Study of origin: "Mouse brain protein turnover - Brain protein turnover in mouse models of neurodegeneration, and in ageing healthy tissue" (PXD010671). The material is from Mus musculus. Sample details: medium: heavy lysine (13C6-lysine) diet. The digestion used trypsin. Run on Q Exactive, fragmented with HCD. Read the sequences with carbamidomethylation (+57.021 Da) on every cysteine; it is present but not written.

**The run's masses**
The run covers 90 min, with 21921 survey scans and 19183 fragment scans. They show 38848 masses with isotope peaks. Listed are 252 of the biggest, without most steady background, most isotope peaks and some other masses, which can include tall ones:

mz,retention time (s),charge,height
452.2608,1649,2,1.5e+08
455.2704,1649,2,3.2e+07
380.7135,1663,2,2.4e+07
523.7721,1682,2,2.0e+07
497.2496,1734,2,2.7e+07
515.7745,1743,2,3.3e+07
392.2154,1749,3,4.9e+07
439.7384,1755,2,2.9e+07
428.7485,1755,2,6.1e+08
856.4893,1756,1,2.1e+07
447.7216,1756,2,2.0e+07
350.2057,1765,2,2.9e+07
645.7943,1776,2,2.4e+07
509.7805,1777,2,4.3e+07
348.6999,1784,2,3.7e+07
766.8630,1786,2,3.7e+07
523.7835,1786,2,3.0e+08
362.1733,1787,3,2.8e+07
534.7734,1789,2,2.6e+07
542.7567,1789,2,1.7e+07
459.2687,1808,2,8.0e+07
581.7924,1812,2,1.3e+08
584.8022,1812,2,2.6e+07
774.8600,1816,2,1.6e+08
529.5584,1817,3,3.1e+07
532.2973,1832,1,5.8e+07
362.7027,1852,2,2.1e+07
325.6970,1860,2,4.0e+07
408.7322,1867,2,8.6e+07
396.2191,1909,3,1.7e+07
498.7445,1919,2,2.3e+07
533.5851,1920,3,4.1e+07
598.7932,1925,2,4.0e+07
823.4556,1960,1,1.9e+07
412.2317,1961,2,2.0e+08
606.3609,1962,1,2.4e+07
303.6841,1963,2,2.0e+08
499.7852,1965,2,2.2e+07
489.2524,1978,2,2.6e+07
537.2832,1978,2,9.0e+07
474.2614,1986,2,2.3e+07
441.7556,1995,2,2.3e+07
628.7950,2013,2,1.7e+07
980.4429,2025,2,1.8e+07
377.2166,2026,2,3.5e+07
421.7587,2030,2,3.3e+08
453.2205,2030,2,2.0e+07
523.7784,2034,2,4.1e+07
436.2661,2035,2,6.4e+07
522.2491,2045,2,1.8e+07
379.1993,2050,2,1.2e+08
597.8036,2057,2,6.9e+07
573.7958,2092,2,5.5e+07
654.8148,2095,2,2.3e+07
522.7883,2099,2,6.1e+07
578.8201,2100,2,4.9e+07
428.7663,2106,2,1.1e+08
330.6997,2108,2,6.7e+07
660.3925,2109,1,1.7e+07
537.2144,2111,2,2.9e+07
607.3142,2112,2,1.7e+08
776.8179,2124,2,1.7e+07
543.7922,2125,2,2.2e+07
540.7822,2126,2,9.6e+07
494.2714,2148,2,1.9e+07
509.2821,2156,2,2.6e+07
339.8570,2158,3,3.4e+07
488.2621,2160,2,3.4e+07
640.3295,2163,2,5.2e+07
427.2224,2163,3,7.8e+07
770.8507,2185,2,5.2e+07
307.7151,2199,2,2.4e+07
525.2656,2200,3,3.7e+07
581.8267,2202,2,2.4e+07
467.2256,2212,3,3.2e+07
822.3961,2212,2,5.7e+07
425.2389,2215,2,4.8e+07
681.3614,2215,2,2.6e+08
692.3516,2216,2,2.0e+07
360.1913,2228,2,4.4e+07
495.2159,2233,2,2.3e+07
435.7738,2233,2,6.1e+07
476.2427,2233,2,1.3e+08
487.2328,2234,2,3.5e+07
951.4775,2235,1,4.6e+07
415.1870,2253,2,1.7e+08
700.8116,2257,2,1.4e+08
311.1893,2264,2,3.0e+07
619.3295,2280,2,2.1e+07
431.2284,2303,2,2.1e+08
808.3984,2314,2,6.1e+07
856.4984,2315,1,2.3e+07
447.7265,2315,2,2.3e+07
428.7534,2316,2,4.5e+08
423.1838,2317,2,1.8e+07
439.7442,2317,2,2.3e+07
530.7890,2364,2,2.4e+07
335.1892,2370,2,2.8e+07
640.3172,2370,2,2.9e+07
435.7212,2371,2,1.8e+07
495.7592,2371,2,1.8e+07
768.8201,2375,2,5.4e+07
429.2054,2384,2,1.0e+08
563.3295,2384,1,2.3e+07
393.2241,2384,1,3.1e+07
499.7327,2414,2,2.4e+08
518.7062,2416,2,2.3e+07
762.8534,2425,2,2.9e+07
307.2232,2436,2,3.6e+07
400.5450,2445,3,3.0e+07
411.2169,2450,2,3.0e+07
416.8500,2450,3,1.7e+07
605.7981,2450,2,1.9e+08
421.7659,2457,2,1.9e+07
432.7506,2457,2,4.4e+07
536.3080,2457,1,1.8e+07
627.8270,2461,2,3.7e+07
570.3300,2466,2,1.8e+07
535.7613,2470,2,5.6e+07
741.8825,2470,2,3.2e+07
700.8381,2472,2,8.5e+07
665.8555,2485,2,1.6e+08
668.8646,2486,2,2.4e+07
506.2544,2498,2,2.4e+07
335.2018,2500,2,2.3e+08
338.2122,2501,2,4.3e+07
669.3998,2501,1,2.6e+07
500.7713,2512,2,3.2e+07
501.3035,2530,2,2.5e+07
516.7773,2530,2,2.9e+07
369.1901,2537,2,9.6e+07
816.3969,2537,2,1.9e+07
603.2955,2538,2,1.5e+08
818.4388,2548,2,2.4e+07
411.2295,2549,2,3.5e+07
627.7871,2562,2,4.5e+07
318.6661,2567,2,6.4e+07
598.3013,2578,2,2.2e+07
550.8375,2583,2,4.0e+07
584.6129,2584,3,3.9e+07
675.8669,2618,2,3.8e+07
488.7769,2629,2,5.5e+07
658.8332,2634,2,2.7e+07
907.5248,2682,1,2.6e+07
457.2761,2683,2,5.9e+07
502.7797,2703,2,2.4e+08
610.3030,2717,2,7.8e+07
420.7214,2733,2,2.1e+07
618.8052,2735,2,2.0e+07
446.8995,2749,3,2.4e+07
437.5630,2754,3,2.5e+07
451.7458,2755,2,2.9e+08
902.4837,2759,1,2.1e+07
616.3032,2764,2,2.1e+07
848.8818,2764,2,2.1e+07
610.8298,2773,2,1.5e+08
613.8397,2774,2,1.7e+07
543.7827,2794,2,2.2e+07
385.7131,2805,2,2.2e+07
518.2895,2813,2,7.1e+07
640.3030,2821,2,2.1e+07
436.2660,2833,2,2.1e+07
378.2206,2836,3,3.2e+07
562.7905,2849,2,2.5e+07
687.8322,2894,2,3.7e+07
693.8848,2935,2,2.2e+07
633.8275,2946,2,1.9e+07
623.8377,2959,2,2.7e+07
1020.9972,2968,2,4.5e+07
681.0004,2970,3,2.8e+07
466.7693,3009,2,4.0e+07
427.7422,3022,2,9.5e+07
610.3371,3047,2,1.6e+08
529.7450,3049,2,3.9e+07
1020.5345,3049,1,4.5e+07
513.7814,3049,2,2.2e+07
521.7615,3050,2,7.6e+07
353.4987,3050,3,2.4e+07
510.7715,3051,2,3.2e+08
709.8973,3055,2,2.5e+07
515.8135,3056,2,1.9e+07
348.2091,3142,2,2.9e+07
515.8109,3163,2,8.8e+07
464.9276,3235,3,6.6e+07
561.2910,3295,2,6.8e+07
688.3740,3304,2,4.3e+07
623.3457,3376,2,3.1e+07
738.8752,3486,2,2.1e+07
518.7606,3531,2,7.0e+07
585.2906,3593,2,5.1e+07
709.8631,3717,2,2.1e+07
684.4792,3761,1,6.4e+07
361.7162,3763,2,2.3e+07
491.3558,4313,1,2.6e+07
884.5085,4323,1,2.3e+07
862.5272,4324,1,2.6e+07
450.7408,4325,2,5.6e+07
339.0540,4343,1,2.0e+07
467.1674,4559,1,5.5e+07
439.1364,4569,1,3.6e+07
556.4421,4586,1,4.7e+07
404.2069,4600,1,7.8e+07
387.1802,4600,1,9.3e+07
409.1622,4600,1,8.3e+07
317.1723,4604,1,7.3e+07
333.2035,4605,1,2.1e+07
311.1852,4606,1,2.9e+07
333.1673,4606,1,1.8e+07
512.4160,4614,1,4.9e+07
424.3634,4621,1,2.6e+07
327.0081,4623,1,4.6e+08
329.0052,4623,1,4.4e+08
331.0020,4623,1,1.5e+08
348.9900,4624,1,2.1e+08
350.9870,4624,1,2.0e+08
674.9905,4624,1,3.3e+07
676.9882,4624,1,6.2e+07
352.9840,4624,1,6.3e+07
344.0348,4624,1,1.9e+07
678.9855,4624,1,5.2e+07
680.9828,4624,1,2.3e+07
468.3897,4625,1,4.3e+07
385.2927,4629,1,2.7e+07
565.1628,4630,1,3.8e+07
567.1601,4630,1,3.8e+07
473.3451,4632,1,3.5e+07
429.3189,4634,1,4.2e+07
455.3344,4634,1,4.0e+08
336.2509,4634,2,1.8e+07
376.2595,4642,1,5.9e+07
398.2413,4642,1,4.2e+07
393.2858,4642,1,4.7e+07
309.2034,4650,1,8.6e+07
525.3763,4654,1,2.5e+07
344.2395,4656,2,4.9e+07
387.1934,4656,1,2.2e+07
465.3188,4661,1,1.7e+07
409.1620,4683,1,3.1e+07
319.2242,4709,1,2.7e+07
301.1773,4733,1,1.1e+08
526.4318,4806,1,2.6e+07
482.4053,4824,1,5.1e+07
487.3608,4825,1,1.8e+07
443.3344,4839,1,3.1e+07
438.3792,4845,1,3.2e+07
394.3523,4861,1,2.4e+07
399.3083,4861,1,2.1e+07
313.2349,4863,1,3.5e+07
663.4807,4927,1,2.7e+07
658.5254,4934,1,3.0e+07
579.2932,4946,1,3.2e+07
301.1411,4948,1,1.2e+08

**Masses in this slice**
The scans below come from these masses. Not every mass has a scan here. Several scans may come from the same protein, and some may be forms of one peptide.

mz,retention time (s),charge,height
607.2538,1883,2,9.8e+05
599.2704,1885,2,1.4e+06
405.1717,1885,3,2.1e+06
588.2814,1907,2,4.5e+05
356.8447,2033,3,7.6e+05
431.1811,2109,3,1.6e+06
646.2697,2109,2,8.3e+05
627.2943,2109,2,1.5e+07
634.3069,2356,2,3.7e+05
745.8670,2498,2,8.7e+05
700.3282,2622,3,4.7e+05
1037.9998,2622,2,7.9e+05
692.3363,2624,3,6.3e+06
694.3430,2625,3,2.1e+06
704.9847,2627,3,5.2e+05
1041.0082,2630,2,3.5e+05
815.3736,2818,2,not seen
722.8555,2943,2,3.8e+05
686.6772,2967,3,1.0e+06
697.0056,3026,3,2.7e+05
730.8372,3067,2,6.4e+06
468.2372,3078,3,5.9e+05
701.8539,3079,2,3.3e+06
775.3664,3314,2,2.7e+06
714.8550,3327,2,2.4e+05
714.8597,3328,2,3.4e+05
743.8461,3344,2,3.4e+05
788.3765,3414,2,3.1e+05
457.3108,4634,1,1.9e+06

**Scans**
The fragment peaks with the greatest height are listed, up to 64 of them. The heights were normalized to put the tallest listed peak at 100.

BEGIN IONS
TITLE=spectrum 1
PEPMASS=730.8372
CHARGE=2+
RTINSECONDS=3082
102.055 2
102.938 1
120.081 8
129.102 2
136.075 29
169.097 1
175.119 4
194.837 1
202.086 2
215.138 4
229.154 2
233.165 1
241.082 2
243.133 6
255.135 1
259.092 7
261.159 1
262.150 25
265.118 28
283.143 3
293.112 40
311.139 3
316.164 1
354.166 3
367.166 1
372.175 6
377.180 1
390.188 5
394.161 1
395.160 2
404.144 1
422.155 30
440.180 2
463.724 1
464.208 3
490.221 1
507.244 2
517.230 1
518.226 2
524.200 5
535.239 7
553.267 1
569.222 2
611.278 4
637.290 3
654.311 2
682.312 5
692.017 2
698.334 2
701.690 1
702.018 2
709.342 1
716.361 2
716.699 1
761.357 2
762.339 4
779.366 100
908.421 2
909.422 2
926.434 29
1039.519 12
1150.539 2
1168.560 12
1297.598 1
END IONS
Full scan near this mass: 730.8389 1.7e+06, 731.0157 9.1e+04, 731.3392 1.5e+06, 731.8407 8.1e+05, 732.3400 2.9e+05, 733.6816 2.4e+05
Peak annotations: 175.119 -> y1+, 262.150 -> y2+, 377.180 -> y3+, 464.208 -> y4+, 611.278 -> y5+, 390.188 -> y7++, 926.434 -> y8+, 463.724 -> y8++, 1039.519 -> y9+, 1168.560 -> y10+, 1297.598 -> y11+, 293.112 -> b2+, 422.155 -> b3+, 535.239 -> b4+, 682.312 -> b5+, 779.366 -> b6+, 762.339 -> y7-NH3+, 908.421 -> y8-H2O+, 404.144 -> b3-H2O+, 517.230 -> b4-H2O+, 761.357 -> b6-H2O+, 265.118 -> a2+, 394.161 -> a3+, 507.244 -> a4+, 654.311 -> a5+, 169.097 -> internal PA, 215.138 -> internal EL-CO, 233.165 -> internal LF-CO, 241.082 -> internal EE-H2O, 243.133 -> internal EL, 259.092 -> internal EE, 261.159 -> internal LF, 316.164 -> internal FPA, 354.166 -> internal EEL-H2O, 372.175 -> internal EEL, 518.226 -> internal PAFSD, 102.055 -> Imm-E, 120.081 -> Imm-F, 136.075 -> Imm-Y, 909.422 -> y8-H2O+ isotope
Best hit: YEELFPAFSDSR, high
Source protein: Alpha-soluble NSF attachment protein (Napa, Q9DB05)

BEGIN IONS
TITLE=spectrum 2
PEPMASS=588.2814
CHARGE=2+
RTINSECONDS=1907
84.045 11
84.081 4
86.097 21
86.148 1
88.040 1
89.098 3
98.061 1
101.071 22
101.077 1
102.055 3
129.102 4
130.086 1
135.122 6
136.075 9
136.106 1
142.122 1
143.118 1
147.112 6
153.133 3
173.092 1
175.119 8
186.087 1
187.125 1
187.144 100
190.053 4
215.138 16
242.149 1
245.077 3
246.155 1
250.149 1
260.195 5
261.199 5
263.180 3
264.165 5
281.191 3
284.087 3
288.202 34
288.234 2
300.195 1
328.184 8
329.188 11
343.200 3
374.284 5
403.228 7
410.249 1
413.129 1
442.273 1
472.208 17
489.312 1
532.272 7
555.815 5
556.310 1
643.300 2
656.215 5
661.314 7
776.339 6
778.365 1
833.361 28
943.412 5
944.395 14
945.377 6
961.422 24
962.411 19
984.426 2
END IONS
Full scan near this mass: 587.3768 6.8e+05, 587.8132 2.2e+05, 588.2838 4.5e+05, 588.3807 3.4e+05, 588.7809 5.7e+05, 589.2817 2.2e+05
Peak annotations: 175.119 -> y1+, 288.202 -> y2+, 403.228 -> y3+, 532.272 -> y4+, 661.314 -> y5+, 776.339 -> y6+, 833.361 -> y7+, 961.422 -> y8+, 215.138 -> b2+, 343.200 -> b3+, 643.300 -> y5-H2O+, 943.412 -> y8-H2O+, 944.395 -> y8-NH3+, 472.208 -> y8-H2O++, 187.144 -> a2+, 186.087 -> internal QG, 242.149 -> internal IQ, 245.077 -> internal DE, 84.045 -> Imm-E-H2O, 86.097 -> Imm-L/I, 88.040 -> Imm-D, 101.071 -> Imm-Q, 102.055 -> Imm-E
Best hit: TIQGDEEDLR, high
Source protein: Alpha-soluble NSF attachment protein (Napa, Q9DB05)

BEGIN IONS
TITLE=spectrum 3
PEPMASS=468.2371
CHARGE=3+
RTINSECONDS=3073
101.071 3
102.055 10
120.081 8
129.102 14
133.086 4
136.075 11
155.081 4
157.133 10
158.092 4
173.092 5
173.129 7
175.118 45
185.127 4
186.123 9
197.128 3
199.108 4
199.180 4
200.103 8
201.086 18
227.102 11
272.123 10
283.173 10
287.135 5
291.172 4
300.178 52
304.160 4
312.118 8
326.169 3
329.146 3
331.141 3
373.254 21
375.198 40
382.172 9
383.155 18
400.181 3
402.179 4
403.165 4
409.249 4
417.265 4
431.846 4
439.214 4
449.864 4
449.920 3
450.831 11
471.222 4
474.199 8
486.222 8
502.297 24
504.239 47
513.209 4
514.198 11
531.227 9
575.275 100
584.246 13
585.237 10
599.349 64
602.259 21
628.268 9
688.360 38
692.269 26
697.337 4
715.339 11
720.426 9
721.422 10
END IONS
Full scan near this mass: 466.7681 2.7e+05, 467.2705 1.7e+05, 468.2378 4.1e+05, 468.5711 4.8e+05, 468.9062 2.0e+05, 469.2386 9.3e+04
Peak annotations: 175.118 -> y1+, 304.160 -> y2+, 375.198 -> y3+, 504.239 -> y4+, 575.275 -> y5+, 688.360 -> y6+, 200.103 -> b2+, 329.146 -> b3+, 400.181 -> b4+, 602.259 -> b6+, 715.339 -> b7+, 158.092 -> y1-NH3+, 287.135 -> y2-NH3+, 312.118 -> b3-NH3+, 382.172 -> b4-H2O+, 383.155 -> b4-NH3+, 513.209 -> b5-H2O+, 514.198 -> b5-NH3+, 584.246 -> b6-H2O+, 585.237 -> b6-NH3+, 697.337 -> b7-H2O+, 101.071 -> a1+, 157.133 -> internal AL-CO, 173.092 -> internal AE-CO, 185.127 -> internal AL, 201.086 -> internal AE, 272.123 -> internal AEA, 403.165 -> internal AEAM, 102.055 -> Imm-E
Best hit: QAEAMALLAEAER, high
Source protein: Alpha-soluble NSF attachment protein (Napa, Q9DB05)
Further peaks fit a co-eluting peptide: KM[+15.9949]WDDLPEVVR, charge 3, m/z 468.57; its peaks: 373.254 -> y3+, 502.297 -> y4+, 599.349 -> y5+, 692.269 -> b5+

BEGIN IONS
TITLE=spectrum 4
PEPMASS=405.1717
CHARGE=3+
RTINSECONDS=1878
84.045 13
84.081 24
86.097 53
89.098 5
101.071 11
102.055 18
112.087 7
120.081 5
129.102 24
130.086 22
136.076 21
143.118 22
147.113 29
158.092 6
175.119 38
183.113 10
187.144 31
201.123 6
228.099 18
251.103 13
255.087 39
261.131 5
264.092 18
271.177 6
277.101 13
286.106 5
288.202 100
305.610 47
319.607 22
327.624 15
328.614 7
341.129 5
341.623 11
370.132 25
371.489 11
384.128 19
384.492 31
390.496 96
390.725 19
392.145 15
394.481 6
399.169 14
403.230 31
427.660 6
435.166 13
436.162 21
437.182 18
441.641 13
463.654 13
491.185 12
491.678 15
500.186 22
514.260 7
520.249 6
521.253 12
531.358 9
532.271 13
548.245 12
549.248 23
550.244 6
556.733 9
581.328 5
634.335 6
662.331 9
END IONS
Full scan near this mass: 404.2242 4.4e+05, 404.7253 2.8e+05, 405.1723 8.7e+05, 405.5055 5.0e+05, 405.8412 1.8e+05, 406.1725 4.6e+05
Against scan 2, the neutral mass is about 37.95 Da heavier. Recurring here: scan 2's y1+, y2+, y3+ and y4+.
Peak annotations: 175.119 -> y1+, 288.202 -> y2+, 403.230 -> y3+, 532.271 -> y4+, 436.162 -> y7++, 500.186 -> y8++, 556.733 -> y9++, 371.489 -> y9+++, 158.092 -> y1-NH3+, 271.177 -> y2-NH3+, 514.260 -> y4-H2O+, 491.185 -> y8-H2O++, 491.678 -> y8-NH3++, 187.144 -> a2+, 399.169 -> precursor-H2O+++, 84.045 -> Imm-E-H2O, 86.097 -> Imm-L/I, 101.071 -> Imm-Q, 102.055 -> Imm-E, 112.087 -> Imm-R-NH3
Best hit: TIQGDEEDLR with a calcium ion in place of two protons (+37.947 Da); the site is not settled, fairly high
Source protein: Alpha-soluble NSF attachment protein (Napa, Q9DB05)

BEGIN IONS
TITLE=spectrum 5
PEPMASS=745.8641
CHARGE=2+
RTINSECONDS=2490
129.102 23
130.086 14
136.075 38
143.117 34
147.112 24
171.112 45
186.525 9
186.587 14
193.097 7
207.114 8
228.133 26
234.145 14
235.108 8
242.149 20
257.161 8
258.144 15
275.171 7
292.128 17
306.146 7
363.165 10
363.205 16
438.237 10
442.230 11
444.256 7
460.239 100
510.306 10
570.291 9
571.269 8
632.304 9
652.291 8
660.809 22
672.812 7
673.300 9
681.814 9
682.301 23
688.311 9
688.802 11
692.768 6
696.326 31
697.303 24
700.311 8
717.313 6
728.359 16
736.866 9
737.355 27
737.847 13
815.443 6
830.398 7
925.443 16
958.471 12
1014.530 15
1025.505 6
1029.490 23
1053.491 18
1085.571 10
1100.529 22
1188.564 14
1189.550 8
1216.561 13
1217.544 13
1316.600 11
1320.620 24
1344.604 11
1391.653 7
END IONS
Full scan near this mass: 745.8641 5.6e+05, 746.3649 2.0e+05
Peak annotations: 147.112 -> y1+, 275.171 -> y2+, 438.237 -> y3+, 717.313 -> y5+, 830.398 -> y6+, 958.471 -> y7+, 1029.490 -> y8+, 1100.529 -> y9+, 632.304 -> y10++, 1320.620 -> y11+, 660.809 -> y11++, 1391.653 -> y12+, 696.326 -> y12++, 171.112 -> b2+, 228.133 -> b3+, 925.443 -> b9+, 1053.491 -> b10+, 1216.561 -> b11+, 1344.604 -> b12+, 129.102 -> y1-H2O+, 130.086 -> y1-NH3+, 257.161 -> y2-H2O+, 258.144 -> y2-NH3+, 652.291 -> y11-NH3++, 143.117 -> a2+, 1025.505 -> a10+, 1188.564 -> a11+, 736.866 -> precursor-H2O++, 737.355 -> precursor-NH3++, 207.114 -> internal YA-CO, 235.108 -> internal YA, 242.149 -> internal QL, 292.128 -> internal QY, 306.146 -> internal YAA, 363.165 -> internal AGYA, 136.075 -> Imm-Y
Best hit: VAGYAAQLEQYQK plus a sodium ion in place of a proton (+21.982 Da), site not determined, fairly high
Source protein: Alpha-soluble NSF attachment protein (Napa, Q9DB05)

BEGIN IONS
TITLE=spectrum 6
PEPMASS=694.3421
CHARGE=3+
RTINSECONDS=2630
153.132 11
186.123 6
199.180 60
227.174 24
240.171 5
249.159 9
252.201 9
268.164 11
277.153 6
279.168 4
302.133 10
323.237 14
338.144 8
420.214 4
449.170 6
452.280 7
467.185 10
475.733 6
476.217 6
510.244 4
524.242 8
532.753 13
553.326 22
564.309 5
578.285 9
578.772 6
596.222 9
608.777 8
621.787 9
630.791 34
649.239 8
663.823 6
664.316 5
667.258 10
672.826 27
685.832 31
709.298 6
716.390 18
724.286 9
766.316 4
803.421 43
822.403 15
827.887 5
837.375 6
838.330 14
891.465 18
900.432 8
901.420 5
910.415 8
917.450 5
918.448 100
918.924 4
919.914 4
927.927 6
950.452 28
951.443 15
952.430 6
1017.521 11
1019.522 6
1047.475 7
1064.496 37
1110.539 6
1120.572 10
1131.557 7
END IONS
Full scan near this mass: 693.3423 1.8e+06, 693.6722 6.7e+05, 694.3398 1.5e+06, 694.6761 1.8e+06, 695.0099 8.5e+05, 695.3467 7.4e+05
Peak annotations: 153.132 -> y1+, 252.201 -> y2+, 323.237 -> y3+, 452.280 -> y4+, 553.326 -> y5+, 716.390 -> y6+, 803.421 -> y7+, 918.448 -> y8+, 1017.521 -> y9+, 1131.557 -> y10+, 827.887 -> y14++, 927.927 -> y16++, 227.174 -> b2+, 564.309 -> b5+, 822.403 -> b7+, 950.452 -> b8+, 475.733 -> b8++, 1064.496 -> b9+, 532.753 -> b9++, 268.164 -> y5-H2O++, 900.432 -> y8-H2O+, 901.420 -> y8-NH3+, 685.832 -> y12-H2O++, 918.924 -> y16-H2O++, 1047.475 -> b9-NH3+, 524.242 -> b9-NH3++, 630.791 -> b11-H2O++, 199.180 -> a2+, 302.133 -> internal VDS, 338.144 -> internal EAH, 467.185 -> internal EAHE
Best hit: LLEAHEEQNVDSYTEAVK[+6.0201], high
Source protein: Alpha-soluble NSF attachment protein (Napa, Q9DB05)

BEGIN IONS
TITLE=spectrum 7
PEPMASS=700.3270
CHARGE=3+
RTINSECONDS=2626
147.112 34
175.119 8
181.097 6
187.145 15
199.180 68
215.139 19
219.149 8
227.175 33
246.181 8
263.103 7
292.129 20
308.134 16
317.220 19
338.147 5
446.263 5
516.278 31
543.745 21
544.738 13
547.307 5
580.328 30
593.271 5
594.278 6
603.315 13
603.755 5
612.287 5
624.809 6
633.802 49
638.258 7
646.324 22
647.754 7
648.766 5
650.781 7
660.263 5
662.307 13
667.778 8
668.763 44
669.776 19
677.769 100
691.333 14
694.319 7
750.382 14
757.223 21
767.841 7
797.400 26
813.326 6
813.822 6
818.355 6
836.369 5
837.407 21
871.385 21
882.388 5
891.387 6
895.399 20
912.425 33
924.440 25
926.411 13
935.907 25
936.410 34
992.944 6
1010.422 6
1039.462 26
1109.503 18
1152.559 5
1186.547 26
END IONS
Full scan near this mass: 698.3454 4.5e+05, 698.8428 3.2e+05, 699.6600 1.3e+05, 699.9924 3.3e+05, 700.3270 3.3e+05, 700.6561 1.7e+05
Peak annotations: 147.112 -> y1+, 246.181 -> y2+, 317.220 -> y3+, 446.263 -> y4+, 547.307 -> y5+, 797.400 -> y7+, 912.425 -> y8+, 227.175 -> b2+, 544.738 -> b9++, 594.278 -> b10++, 895.399 -> y8-NH3+, 818.355 -> b14-H2O++, 199.180 -> a2+, 694.319 -> precursor-H2O+++, 338.147 -> internal EAH
Best hit: LLEAHEEQNVDSYTEAVK, carrying an aluminium ion in place of three protons (+23.958 Da) at an undetermined site, fairly high
Source protein: Alpha-soluble NSF attachment protein (Napa, Q9DB05)

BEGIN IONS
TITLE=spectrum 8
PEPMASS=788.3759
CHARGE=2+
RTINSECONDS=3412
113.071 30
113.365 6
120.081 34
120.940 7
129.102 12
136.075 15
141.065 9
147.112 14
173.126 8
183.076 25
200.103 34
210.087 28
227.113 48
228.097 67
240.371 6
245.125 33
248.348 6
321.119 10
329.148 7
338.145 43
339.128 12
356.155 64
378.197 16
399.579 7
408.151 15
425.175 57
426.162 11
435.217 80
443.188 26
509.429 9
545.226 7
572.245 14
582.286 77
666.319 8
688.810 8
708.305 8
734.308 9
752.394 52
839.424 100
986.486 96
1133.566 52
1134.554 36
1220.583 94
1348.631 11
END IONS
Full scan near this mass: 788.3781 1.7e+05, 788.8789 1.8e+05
Peak annotations: 147.112 -> y1+, 378.197 -> y4+, 435.217 -> y5+, 582.286 -> y6+, 752.394 -> y8+, 839.424 -> y9+, 986.486 -> y10+, 1133.566 -> y11+, 1220.583 -> y12+, 1348.631 -> y13+, 141.065 -> b1+, 228.097 -> b2+, 356.155 -> b3+, 443.188 -> b4+, 129.102 -> y1-H2O+, 666.319 -> y13-NH3++, 210.087 -> b2-H2O+, 338.145 -> b3-H2O+, 339.128 -> b3-NH3+, 425.175 -> b4-H2O+, 426.162 -> b4-NH3+, 572.245 -> b5-H2O+, 113.071 -> a1+, 200.103 -> a2+, 120.081 -> Imm-F
Best hit: [+26.0157]-NSQSFFSGLFGGSSK, fairly high
Source protein: Alpha-soluble NSF attachment protein (Napa, Q9DB05)

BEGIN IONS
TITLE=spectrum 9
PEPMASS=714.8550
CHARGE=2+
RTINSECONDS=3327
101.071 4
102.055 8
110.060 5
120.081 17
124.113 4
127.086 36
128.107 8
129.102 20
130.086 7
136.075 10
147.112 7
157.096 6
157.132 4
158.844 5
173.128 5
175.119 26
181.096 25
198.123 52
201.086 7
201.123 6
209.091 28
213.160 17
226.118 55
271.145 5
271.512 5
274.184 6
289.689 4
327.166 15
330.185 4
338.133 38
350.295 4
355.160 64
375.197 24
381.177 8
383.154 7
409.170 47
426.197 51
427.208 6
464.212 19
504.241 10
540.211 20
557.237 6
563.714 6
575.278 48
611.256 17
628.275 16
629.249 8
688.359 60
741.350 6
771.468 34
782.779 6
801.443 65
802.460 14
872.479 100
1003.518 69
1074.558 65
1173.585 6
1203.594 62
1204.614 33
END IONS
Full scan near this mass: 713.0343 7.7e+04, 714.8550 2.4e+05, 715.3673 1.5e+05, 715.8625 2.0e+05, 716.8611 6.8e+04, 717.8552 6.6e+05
Relative to scan 3, this peptide measures about 26.01 Da heavier. The peaks in common include scan 3's y1+, y3+, y4+, y5+ and y6+. Moved by the same mass: that scan's b3+ to 355.160, b4+ to 426.197, b6+ to 628.275, b7+ to 741.350.
Peak annotations: 175.119 -> y1+, 375.197 -> y3+, 504.241 -> y4+, 575.278 -> y5+, 688.359 -> y6+, 801.443 -> y7+, 872.479 -> y8+, 1003.518 -> y9+, 1074.558 -> y10+, 1203.594 -> y11+, 226.118 -> b2+, 355.160 -> b3+, 426.197 -> b4+, 557.237 -> b5+, 628.275 -> b6+, 741.350 -> b7+, 209.091 -> b2-NH3+, 338.133 -> b3-NH3+, 409.170 -> b4-NH3+, 540.211 -> b5-NH3+, 127.086 -> a1+, 198.123 -> a2+, 327.166 -> a3+, 201.086 -> internal AE, 101.071 -> Imm-Q, 102.055 -> Imm-E
Best hit: [+26.0157]-QAEAMALLAEAER, medium
Source protein: Alpha-soluble NSF attachment protein (Napa, Q9DB05), if the peptide is right

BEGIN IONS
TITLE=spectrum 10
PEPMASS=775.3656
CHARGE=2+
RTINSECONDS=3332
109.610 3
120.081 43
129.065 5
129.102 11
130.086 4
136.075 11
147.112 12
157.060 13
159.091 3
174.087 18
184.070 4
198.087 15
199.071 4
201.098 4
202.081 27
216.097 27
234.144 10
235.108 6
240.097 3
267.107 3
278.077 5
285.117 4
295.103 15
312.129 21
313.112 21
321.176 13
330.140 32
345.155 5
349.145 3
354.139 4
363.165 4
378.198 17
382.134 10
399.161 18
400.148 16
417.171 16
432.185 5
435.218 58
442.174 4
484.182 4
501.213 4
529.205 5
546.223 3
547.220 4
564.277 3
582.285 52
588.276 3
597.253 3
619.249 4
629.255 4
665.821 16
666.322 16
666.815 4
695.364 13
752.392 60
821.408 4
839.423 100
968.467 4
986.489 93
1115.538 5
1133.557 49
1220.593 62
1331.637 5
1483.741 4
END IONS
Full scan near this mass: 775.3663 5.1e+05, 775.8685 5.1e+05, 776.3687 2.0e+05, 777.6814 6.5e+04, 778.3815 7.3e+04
Compared with scan 8, this peptide measures about 26.02 Da lighter. Recurring here: that scan's y4+, y5+, y6+, y8+, y9+, y10+, y11+ and y12+. Moved by the same mass: scan 8's b2+ to 202.081, b3+ to 330.140, b4+ to 417.171.
Peak annotations: 147.112 -> y1+, 234.144 -> y2+, 321.176 -> y3+, 378.198 -> y4+, 435.218 -> y5+, 582.285 -> y6+, 695.364 -> y7+, 752.392 -> y8+, 839.423 -> y9+, 986.489 -> y10+, 1133.557 -> y11+, 1220.593 -> y12+, 202.081 -> b2+, 330.140 -> b3+, 417.171 -> b4+, 129.102 -> y1-H2O+, 130.086 -> y1-NH3+, 564.277 -> y6-H2O+, 821.408 -> y9-H2O+, 1115.538 -> y11-H2O+, 665.821 -> y13-H2O++, 184.070 -> b2-H2O+, 312.129 -> b3-H2O+, 313.112 -> b3-NH3+, 399.161 -> b4-H2O+, 400.148 -> b4-NH3+, 546.223 -> b5-H2O+, 174.087 -> a2+, 198.087 -> internal SQ-H2O, 216.097 -> internal SQ, 235.108 -> internal SF, 345.155 -> internal QSF-H2O, 363.165 -> internal QSF, 120.081 -> Imm-F, 666.322 -> y13-H2O++ isotope
Best hit: NSQSFFSGLFGGSSK, high
Source protein: Alpha-soluble NSF attachment protein (Napa, Q9DB05)

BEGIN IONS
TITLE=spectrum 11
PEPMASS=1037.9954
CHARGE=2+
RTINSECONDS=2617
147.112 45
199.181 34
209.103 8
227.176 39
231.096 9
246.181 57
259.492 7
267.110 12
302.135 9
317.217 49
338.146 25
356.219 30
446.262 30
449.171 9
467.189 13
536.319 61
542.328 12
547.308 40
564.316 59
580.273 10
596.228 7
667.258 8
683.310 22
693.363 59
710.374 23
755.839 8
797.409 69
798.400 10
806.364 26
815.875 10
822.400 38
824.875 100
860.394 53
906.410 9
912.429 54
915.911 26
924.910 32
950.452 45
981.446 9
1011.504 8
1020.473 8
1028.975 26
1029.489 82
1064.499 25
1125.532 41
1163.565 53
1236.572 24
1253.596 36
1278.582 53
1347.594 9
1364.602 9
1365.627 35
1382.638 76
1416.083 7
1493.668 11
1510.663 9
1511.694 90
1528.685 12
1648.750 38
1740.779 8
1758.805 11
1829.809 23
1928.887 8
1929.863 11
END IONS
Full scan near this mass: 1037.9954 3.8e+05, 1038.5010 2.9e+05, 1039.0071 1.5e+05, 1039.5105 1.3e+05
Compared with scan 6, the neutral mass is about 6.03 Da lighter. Recurring here: scan 6's b2+, b5+, b7+, b8+ and b9+. Moved by the same mass: that scan's y3+ to 317.217, y4+ to 446.262, y5+ to 547.308, y6+ to 710.374, y7+ to 797.409.
Peak annotations: 147.112 -> y1+, 246.181 -> y2+, 317.217 -> y3+, 446.262 -> y4+, 547.308 -> y5+, 710.374 -> y6+, 797.409 -> y7+, 912.429 -> y8+, 1011.504 -> y9+, 1125.532 -> y10+, 1253.596 -> y11+, 1382.638 -> y12+, 1511.694 -> y13+, 1648.750 -> y14+, 824.875 -> y14++, 860.394 -> y15++, 924.910 -> y16++, 981.446 -> y17++, 227.176 -> b2+, 356.219 -> b3+, 564.316 -> b5+, 693.363 -> b6+, 822.400 -> b7+, 950.452 -> b8+, 1064.499 -> b9+, 1163.565 -> b10+, 1278.582 -> b11+, 1365.627 -> b12+, 683.310 -> b12++, 1528.685 -> b13+, 1758.805 -> b15+, 1829.809 -> b16+, 1928.887 -> b17+, 1236.572 -> y11-NH3+, 1493.668 -> y13-H2O+, 815.875 -> y14-H2O++, 915.911 -> y16-H2O++, 1347.594 -> b12-H2O+, 1510.663 -> b13-H2O+, 755.839 -> b13-H2O++, 806.364 -> b14-H2O++, 1740.779 -> b15-H2O+, 906.410 -> b16-H2O++, 199.181 -> a2+, 536.319 -> a5+, 1028.975 -> precursor-H2O++, 1029.489 -> precursor-NH3++, 209.103 -> internal AH, 231.096 -> internal TE, 267.110 -> internal HE, 302.135 -> internal VDS, 338.146 -> internal EAH, 467.189 -> internal EAHE
Best hit: LLEAHEEQNVDSYTEAVK, high
Source protein: Alpha-soluble NSF attachment protein (Napa, Q9DB05)

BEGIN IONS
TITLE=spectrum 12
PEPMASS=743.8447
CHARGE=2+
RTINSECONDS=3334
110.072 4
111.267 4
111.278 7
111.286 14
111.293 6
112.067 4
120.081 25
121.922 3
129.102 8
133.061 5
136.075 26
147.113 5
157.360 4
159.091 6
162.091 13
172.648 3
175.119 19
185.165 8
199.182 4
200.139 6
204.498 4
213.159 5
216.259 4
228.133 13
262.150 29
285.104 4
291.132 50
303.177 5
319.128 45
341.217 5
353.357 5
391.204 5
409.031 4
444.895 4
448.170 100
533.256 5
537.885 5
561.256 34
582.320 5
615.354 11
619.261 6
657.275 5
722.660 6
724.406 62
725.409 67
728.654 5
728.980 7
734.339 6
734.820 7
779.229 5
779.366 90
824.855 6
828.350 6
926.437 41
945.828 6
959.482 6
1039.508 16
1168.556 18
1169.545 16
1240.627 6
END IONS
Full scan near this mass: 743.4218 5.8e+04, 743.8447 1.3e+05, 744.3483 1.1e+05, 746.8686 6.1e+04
Relative to scan 1, the neutral mass is about 26.01 Da heavier. Shared peaks include scan 1's y1+, y2+, y8+, y9+ and y10+. Moved by the same mass: that scan's b2+ to 319.128, b3+ to 448.170, b4+ to 561.256.
Peak annotations: 175.119 -> y1+, 262.150 -> y2+, 779.366 -> y7+, 926.437 -> y8+, 1039.508 -> y9+, 1168.556 -> y10+, 319.128 -> b2+, 448.170 -> b3+, 561.256 -> b4+, 162.091 -> a1+, 291.132 -> a2+, 533.256 -> a4+, 120.081 -> Imm-F, 136.075 -> Imm-Y
Best hit: [+26.0157]-YEELFPAFSDSR, fairly high
Source protein: Alpha-soluble NSF attachment protein (Napa, Q9DB05)

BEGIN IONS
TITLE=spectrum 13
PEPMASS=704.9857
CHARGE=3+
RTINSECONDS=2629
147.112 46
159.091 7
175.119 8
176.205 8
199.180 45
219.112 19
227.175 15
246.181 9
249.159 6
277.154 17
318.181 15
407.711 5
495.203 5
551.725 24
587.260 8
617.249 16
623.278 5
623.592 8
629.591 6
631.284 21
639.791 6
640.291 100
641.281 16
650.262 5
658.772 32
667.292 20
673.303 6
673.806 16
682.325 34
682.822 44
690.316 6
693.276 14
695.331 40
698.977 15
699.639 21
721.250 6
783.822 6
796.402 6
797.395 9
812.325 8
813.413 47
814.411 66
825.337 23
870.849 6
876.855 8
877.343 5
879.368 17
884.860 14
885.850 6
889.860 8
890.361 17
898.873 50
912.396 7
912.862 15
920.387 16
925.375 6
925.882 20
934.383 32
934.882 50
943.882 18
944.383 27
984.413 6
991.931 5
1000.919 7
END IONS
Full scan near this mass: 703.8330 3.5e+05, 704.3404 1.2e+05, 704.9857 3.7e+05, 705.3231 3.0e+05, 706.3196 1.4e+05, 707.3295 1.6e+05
Peak annotations: 147.112 -> y1+, 246.181 -> y2+, 797.395 -> y7+, 879.368 -> y15++, 943.882 -> y16++, 629.591 -> y16+++, 667.292 -> y17+++, 227.175 -> b2+, 551.725 -> b9++, 658.772 -> b11++, 783.822 -> b13++, 898.873 -> b15++, 934.383 -> b16++, 682.822 -> y12-H2O++, 870.849 -> y15-NH3++, 934.882 -> y16-H2O++, 650.262 -> b11-NH3++, 693.276 -> b12-H2O++, 825.337 -> b14-H2O++, 889.860 -> b15-H2O++, 890.361 -> b15-NH3++, 925.375 -> b16-H2O++, 925.882 -> b16-NH3++, 199.180 -> a2+, 698.977 -> precursor-H2O+++, 944.383 -> y16++ isotope
Best hit: LLEAHEEQNVDSYTEAVK and a calcium ion in place of two protons (+37.947 Da), position not fixed by the fragments, very low
Source protein: Alpha-soluble NSF attachment protein (Napa, Q9DB05), if the peptide is right

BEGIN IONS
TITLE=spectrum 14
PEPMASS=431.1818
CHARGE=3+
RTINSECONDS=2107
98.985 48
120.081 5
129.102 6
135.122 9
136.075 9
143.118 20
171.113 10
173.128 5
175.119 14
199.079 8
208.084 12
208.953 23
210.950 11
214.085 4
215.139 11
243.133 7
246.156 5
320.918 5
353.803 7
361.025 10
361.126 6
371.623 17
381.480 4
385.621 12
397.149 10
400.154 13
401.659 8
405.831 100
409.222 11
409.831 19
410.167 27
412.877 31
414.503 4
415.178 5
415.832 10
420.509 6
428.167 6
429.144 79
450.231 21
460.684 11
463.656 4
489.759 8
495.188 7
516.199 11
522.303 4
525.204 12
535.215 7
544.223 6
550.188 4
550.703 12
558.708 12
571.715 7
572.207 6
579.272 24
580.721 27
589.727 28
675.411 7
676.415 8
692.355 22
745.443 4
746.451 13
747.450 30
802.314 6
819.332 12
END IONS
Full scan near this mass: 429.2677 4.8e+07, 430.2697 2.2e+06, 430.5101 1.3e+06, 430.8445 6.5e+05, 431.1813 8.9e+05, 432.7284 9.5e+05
Peak annotations: 175.119 -> y1+, 246.156 -> y2+, 409.222 -> y3+, 522.303 -> y4+, 460.684 -> y7++, 525.204 -> y8++, 589.727 -> y9++, 243.133 -> b2+, 516.199 -> y8-H2O++, 580.721 -> y9-H2O++, 215.139 -> a2+, 136.075 -> Imm-Y
Best hit: IEEACEIYAR + a calcium ion in place of two protons (+37.947 Da) (site open), fairly high
Source protein: Alpha-soluble NSF attachment protein (Napa, Q9DB05)

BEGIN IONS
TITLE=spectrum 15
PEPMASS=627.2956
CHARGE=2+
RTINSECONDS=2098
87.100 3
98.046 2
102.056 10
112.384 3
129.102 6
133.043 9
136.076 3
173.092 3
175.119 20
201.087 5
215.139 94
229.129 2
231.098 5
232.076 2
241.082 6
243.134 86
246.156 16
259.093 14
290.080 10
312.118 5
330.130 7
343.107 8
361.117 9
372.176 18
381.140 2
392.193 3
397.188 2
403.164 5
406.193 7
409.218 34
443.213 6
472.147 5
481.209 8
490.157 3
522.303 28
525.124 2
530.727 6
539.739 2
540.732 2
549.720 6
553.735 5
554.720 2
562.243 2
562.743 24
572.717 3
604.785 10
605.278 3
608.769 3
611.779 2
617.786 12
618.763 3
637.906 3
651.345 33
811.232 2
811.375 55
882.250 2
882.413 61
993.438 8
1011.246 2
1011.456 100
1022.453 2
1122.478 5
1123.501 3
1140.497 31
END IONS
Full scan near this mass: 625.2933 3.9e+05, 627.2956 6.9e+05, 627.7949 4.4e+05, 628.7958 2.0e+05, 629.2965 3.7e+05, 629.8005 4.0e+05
Compared with scan 14, the neutral mass is about 37.95 Da lighter. The peaks in common include scan 14's b2+, y1+, y2+, y3+ and y4+.
Peak annotations: 175.119 -> y1+, 246.156 -> y2+, 409.218 -> y3+, 522.303 -> y4+, 651.345 -> y5+, 811.375 -> y6+, 406.193 -> y6++, 882.413 -> y7+, 1011.456 -> y8+, 1140.497 -> y9+, 243.134 -> b2+, 372.176 -> b3+, 443.213 -> b4+, 229.129 -> y2-NH3+, 392.193 -> y3-NH3+, 397.188 -> y6-H2O++, 993.438 -> y8-H2O+, 1122.478 -> y9-H2O+, 562.243 -> y9-NH3++, 215.139 -> a2+, 173.092 -> internal EA-CO, 201.087 -> internal EA, 231.098 -> internal EE-CO, 232.076 -> internal AC, 241.082 -> internal EE-H2O, 259.093 -> internal EE, 290.080 -> internal CE, 312.118 -> internal EEA-H2O, 330.130 -> internal EEA, 343.107 -> internal EAC-H2O, 361.117 -> internal EAC, 403.164 -> internal CEI, 490.157 -> internal EEAC, 102.056 -> Imm-E, 133.043 -> Imm-C(cam), 136.076 -> Imm-Y
Best hit: IEEACEIYAR, high
Source protein: Alpha-soluble NSF attachment protein (Napa, Q9DB05)

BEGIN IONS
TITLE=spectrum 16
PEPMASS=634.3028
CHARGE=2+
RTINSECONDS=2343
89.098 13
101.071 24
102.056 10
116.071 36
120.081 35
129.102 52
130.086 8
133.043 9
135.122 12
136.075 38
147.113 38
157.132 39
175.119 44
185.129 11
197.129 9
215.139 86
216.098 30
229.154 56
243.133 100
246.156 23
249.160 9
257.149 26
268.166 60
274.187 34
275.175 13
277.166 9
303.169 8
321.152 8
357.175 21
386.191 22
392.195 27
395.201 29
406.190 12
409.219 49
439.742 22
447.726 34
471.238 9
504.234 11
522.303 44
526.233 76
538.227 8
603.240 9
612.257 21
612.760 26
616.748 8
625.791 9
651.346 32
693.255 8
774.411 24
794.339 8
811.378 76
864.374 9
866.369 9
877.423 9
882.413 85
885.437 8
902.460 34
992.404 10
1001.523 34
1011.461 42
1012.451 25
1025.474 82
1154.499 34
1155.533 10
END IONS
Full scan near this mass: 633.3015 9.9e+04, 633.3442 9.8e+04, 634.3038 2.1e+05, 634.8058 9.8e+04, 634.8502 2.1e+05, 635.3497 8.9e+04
Compared with scan 15, this peptide measures about 14.01 Da heavier. Recurring here: that scan's y1+, y2+, y3+, y4+, y5+, y6+, y6++ and y7+. Moved by the same mass: that scan's b3+ to 386.191, y8+ to 1025.474, y9+ to 1154.499.
Peak annotations: 175.119 -> y1+, 246.156 -> y2+, 409.219 -> y3+, 522.303 -> y4+, 651.346 -> y5+, 811.378 -> y6+, 406.190 -> y6++, 882.413 -> y7+, 1025.474 -> y8+, 1154.499 -> y9+, 243.133 -> b2+, 386.191 -> b3+, 392.195 -> y3-NH3+, 794.339 -> y6-NH3+, 504.234 -> y8-H2O++, 215.139 -> a2+, 625.791 -> precursor-NH3++, 102.056 -> Imm-E, 133.043 -> Imm-C(cam), 136.075 -> Imm-Y
Best hit: IEE[+14.0157]ACEIYAR, medium / IE[+14.0157]EACEIYAR, very low
The doubt is over which residue is modified.
Source protein: Alpha-soluble NSF attachment protein (Napa, Q9DB05)

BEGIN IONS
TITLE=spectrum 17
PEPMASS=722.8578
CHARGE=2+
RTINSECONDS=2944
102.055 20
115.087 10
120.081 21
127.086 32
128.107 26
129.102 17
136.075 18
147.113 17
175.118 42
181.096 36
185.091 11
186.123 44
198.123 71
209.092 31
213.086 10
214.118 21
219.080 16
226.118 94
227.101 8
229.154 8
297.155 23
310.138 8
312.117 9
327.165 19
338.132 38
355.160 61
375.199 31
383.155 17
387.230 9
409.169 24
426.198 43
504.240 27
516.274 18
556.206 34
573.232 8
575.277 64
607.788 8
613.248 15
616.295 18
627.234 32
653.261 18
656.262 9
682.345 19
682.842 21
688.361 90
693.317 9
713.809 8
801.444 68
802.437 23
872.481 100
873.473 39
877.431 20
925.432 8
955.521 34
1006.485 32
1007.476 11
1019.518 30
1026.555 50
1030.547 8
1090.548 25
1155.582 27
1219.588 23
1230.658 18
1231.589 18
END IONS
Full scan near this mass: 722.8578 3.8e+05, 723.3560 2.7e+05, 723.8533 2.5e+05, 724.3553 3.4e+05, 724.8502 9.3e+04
Against scan 3, the neutral mass is about 42.01 Da heavier. The peaks in common include scan 3's y1+, y3+, y4+, y5+ and y6+.
Peak annotations: 175.118 -> y1+, 375.199 -> y3+, 504.240 -> y4+, 575.277 -> y5+, 688.361 -> y6+, 801.444 -> y7+, 872.481 -> y8+, 1019.518 -> y9+, 1090.548 -> y10+, 1219.588 -> y11+, 226.118 -> b2+, 355.160 -> b3+, 426.198 -> b4+, 573.232 -> b5+, 955.521 -> y9-CH4SO+, 1026.555 -> y10-CH4SO+, 209.092 -> b2-NH3+, 338.132 -> b3-NH3+, 409.169 -> b4-NH3+, 556.206 -> b5-NH3+, 127.086 -> a1+, 198.123 -> a2+, 327.165 -> a3+, 219.080 -> internal AM[+15.9949], 102.055 -> Imm-E
Best hit: [+26.0157]-QAEAM[+15.9949]ALLAEAER, medium
Source protein: Alpha-soluble NSF attachment protein (Napa, Q9DB05), if the peptide is right

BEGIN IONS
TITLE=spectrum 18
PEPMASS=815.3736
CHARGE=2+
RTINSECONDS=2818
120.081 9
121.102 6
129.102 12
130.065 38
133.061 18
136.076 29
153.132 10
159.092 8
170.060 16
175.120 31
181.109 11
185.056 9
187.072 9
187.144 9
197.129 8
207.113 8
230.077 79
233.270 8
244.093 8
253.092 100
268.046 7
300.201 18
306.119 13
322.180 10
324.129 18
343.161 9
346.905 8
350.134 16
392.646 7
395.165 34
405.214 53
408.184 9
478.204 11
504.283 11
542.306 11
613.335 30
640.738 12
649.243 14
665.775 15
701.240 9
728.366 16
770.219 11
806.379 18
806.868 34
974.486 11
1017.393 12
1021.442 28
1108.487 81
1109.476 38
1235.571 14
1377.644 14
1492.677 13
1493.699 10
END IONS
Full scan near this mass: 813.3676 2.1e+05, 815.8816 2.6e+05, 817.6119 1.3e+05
Peak annotations: 153.132 -> y1+, 300.201 -> y2+, 542.306 -> y5+, 613.335 -> y6+, 728.366 -> y7+, 974.486 -> y9+, 1235.571 -> y11+, 1377.644 -> y13+, 1492.677 -> y14+, 253.092 -> b2+, 324.129 -> b3+, 395.165 -> b4+, 1017.393 -> b9+, 665.775 -> b13++, 405.214 -> y8-H2O++, 306.119 -> b3-H2O+, 478.204 -> b5-H2O+, 806.379 -> precursor-H2O++, 806.868 -> precursor-NH3++, 187.072 -> internal DA, 244.093 -> internal DAG, 343.161 -> internal VDAG, 120.081 -> Imm-F
Best hit: HDAATCFVDAGNAFK[+6.0201], high
Source protein: Alpha-soluble NSF attachment protein (Napa, Q9DB05)

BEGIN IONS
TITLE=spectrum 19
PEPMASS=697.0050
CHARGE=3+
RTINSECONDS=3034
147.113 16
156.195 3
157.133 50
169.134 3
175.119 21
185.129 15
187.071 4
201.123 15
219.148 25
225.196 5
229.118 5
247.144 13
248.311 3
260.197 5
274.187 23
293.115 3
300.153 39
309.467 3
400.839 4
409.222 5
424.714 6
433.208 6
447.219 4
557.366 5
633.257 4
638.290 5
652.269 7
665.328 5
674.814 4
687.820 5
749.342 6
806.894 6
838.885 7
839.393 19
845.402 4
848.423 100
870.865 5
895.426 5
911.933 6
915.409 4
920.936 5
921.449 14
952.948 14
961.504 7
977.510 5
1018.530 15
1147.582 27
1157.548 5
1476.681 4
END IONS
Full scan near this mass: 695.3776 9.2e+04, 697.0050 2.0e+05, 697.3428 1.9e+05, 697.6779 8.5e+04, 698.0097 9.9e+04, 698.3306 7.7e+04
Peak annotations: 147.113 -> y1+, 260.197 -> y2+, 557.366 -> y5+, 961.504 -> y9+, 838.885 -> y15++, 895.426 -> y16++, 952.948 -> y17++, 185.129 -> b2+, 300.153 -> b3+, 157.133 -> a2+
Best hit: AIDIYEQVGTSAMDSPLLK, carrying a potassium ion in place of a proton (+37.956 Da) at an undetermined site, low
Source protein: Alpha-soluble NSF attachment protein (Napa, Q9DB05), if the peptide is right

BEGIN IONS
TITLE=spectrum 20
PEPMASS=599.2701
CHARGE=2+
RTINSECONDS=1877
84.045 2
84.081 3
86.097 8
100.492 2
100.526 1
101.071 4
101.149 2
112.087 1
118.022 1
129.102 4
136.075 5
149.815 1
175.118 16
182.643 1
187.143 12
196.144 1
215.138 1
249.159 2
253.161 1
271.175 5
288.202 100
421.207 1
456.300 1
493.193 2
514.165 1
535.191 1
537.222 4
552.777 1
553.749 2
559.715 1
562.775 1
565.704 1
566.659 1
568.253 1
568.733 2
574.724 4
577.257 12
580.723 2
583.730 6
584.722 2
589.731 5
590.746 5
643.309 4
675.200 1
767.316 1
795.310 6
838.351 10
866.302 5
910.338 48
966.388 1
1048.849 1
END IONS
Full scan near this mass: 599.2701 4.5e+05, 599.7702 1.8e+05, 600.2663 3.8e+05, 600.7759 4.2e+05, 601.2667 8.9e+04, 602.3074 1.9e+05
Relative to scan 2, this peptide measures about 21.98 Da heavier. Recurring here: scan 2's b2+, y1+ and y2+.
Peak annotations: 175.118 -> y1+, 288.202 -> y2+, 215.138 -> b2+, 537.222 -> b5+, 795.310 -> b7+, 910.338 -> b8+, 271.175 -> y2-NH3+, 643.309 -> y5-H2O+, 187.143 -> a2+, 767.316 -> a7+, 84.045 -> Imm-E-H2O, 86.097 -> Imm-L/I, 101.071 -> Imm-Q, 112.087 -> Imm-R-NH3
Best hit: TIQGDEEDLR and a sodium ion in place of a proton (+21.982 Da), position not fixed by the fragments, fairly high
Source protein: Alpha-soluble NSF attachment protein (Napa, Q9DB05)

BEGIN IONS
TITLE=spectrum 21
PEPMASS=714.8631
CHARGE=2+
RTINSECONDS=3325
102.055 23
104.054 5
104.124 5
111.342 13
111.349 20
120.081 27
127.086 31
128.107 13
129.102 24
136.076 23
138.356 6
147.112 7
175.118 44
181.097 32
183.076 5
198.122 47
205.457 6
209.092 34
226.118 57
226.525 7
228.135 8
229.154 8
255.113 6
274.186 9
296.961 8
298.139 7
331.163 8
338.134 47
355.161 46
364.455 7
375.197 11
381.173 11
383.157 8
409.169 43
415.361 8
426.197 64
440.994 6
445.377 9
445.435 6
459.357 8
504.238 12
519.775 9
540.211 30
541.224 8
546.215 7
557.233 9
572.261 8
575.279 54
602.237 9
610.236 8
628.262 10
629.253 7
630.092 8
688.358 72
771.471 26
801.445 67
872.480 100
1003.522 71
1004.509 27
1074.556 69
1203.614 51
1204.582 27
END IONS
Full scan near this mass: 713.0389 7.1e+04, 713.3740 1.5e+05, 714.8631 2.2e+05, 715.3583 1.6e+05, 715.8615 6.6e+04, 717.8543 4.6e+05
Against scan 3, this peptide measures about 26.02 Da heavier. Shared peaks include that scan's y1+, y3+, y4+, y5+ and y6+. Shifted by that mass: scan 3's b2+ to 226.118, b3+ to 355.161, b4+ to 426.197.
Peak annotations: 175.118 -> y1+, 375.197 -> y3+, 504.238 -> y4+, 575.279 -> y5+, 688.358 -> y6+, 801.445 -> y7+, 872.480 -> y8+, 1003.522 -> y9+, 1074.556 -> y10+, 226.118 -> b2+, 355.161 -> b3+, 426.197 -> b4+, 557.233 -> b5+, 209.092 -> b2-NH3+, 338.134 -> b3-NH3+, 409.169 -> b4-NH3+, 540.211 -> b5-NH3+, 127.086 -> a1+, 198.122 -> a2+, 102.055 -> Imm-E, 104.054 -> Imm-M
Best hit: [+26.0157]-QAEAMALLAEAER, medium
Source protein: Alpha-soluble NSF attachment protein (Napa, Q9DB05), if the peptide is right

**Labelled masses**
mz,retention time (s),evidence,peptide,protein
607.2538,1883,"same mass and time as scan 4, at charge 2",TIQGDEEDLR with a calcium ion in place of two protons (+37.947 Da); the site is not settled,Napa
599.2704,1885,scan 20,TIQGDEEDLR + a sodium ion in place of a proton (+21.982 Da) (site open),Napa
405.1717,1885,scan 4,"TIQGDEEDLR plus a calcium ion in place of two protons (+37.947 Da), site not determined",Napa
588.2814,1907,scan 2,TIQGDEEDLR,Napa
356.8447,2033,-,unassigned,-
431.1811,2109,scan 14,IEEACEIYAR + a calcium ion in place of two protons (+37.947 Da) (site open),Napa
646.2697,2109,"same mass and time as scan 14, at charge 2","IEEACEIYAR plus a calcium ion in place of two protons (+37.947 Da), site not determined",Napa
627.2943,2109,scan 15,IEEACEIYAR,Napa
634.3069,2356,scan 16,IEE[+14.0157]ACEIYAR (site uncertain),Napa
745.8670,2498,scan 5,"VAGYAAQLEQYQK plus a sodium ion in place of a proton (+21.982 Da), site not determined",Napa
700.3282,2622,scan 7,LLEAHEEQNVDSYTEAVK + an aluminium ion in place of three protons (+23.958 Da) (site open),Napa
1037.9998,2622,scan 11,LLEAHEEQNVDSYTEAVK,Napa
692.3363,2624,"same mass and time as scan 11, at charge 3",LLEAHEEQNVDSYTEAVK,Napa
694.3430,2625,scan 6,LLEAHEEQNVDSYTEAVK[+6.0201],Napa
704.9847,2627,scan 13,"LLEAHEEQNVDSYTEAVK and a calcium ion in place of two protons (+37.947 Da), position not fixed by the fragments (only a guess)","Napa, if the peptide is right"
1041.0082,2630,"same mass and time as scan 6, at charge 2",LLEAHEEQNVDSYTEAVK[+6.0201],Napa
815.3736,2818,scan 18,HDAATCFVDAGNAFK[+6.0201],Napa
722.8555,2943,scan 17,[+26.0157]-QAEAM[+15.9949]ALLAEAER (uncertain),"Napa, if the peptide is right"
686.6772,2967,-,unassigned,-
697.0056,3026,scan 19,"AIDIYEQVGTSAMDSPLLK, carrying a potassium ion in place of a proton (+37.956 Da) at an undetermined site (only a guess)","Napa, if the peptide is right"
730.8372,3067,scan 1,YEELFPAFSDSR,Napa
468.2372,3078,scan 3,QAEAMALLAEAER,Napa
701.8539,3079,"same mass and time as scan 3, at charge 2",QAEAMALLAEAER,Napa
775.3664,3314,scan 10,NSQSFFSGLFGGSSK,Napa
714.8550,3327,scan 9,[+26.0157]-QAEAMALLAEAER (uncertain),"Napa, if the peptide is right"
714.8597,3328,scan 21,[+26.0157]-QAEAMALLAEAER (uncertain),"Napa, if the peptide is right"
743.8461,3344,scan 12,[+26.0157]-YEELFPAFSDSR,Napa
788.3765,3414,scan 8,[+26.0157]-NSQSFFSGLFGGSSK,Napa
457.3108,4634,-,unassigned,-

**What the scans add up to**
- Scans 1, 2, 3, 4, 5, 6, 7, 8, 10, 11, 12, 14, 15, 16, 18 and 20: 8 peptides of Alpha-soluble NSF attachment protein (Napa, Q9DB05). These scans cover residues 7-19, 23-47, 79-93, 168-180, 228-239, 247-264 and 286-295 of its 295 residues. Scans 9, 13, 17, 19 and 21 may belong here too.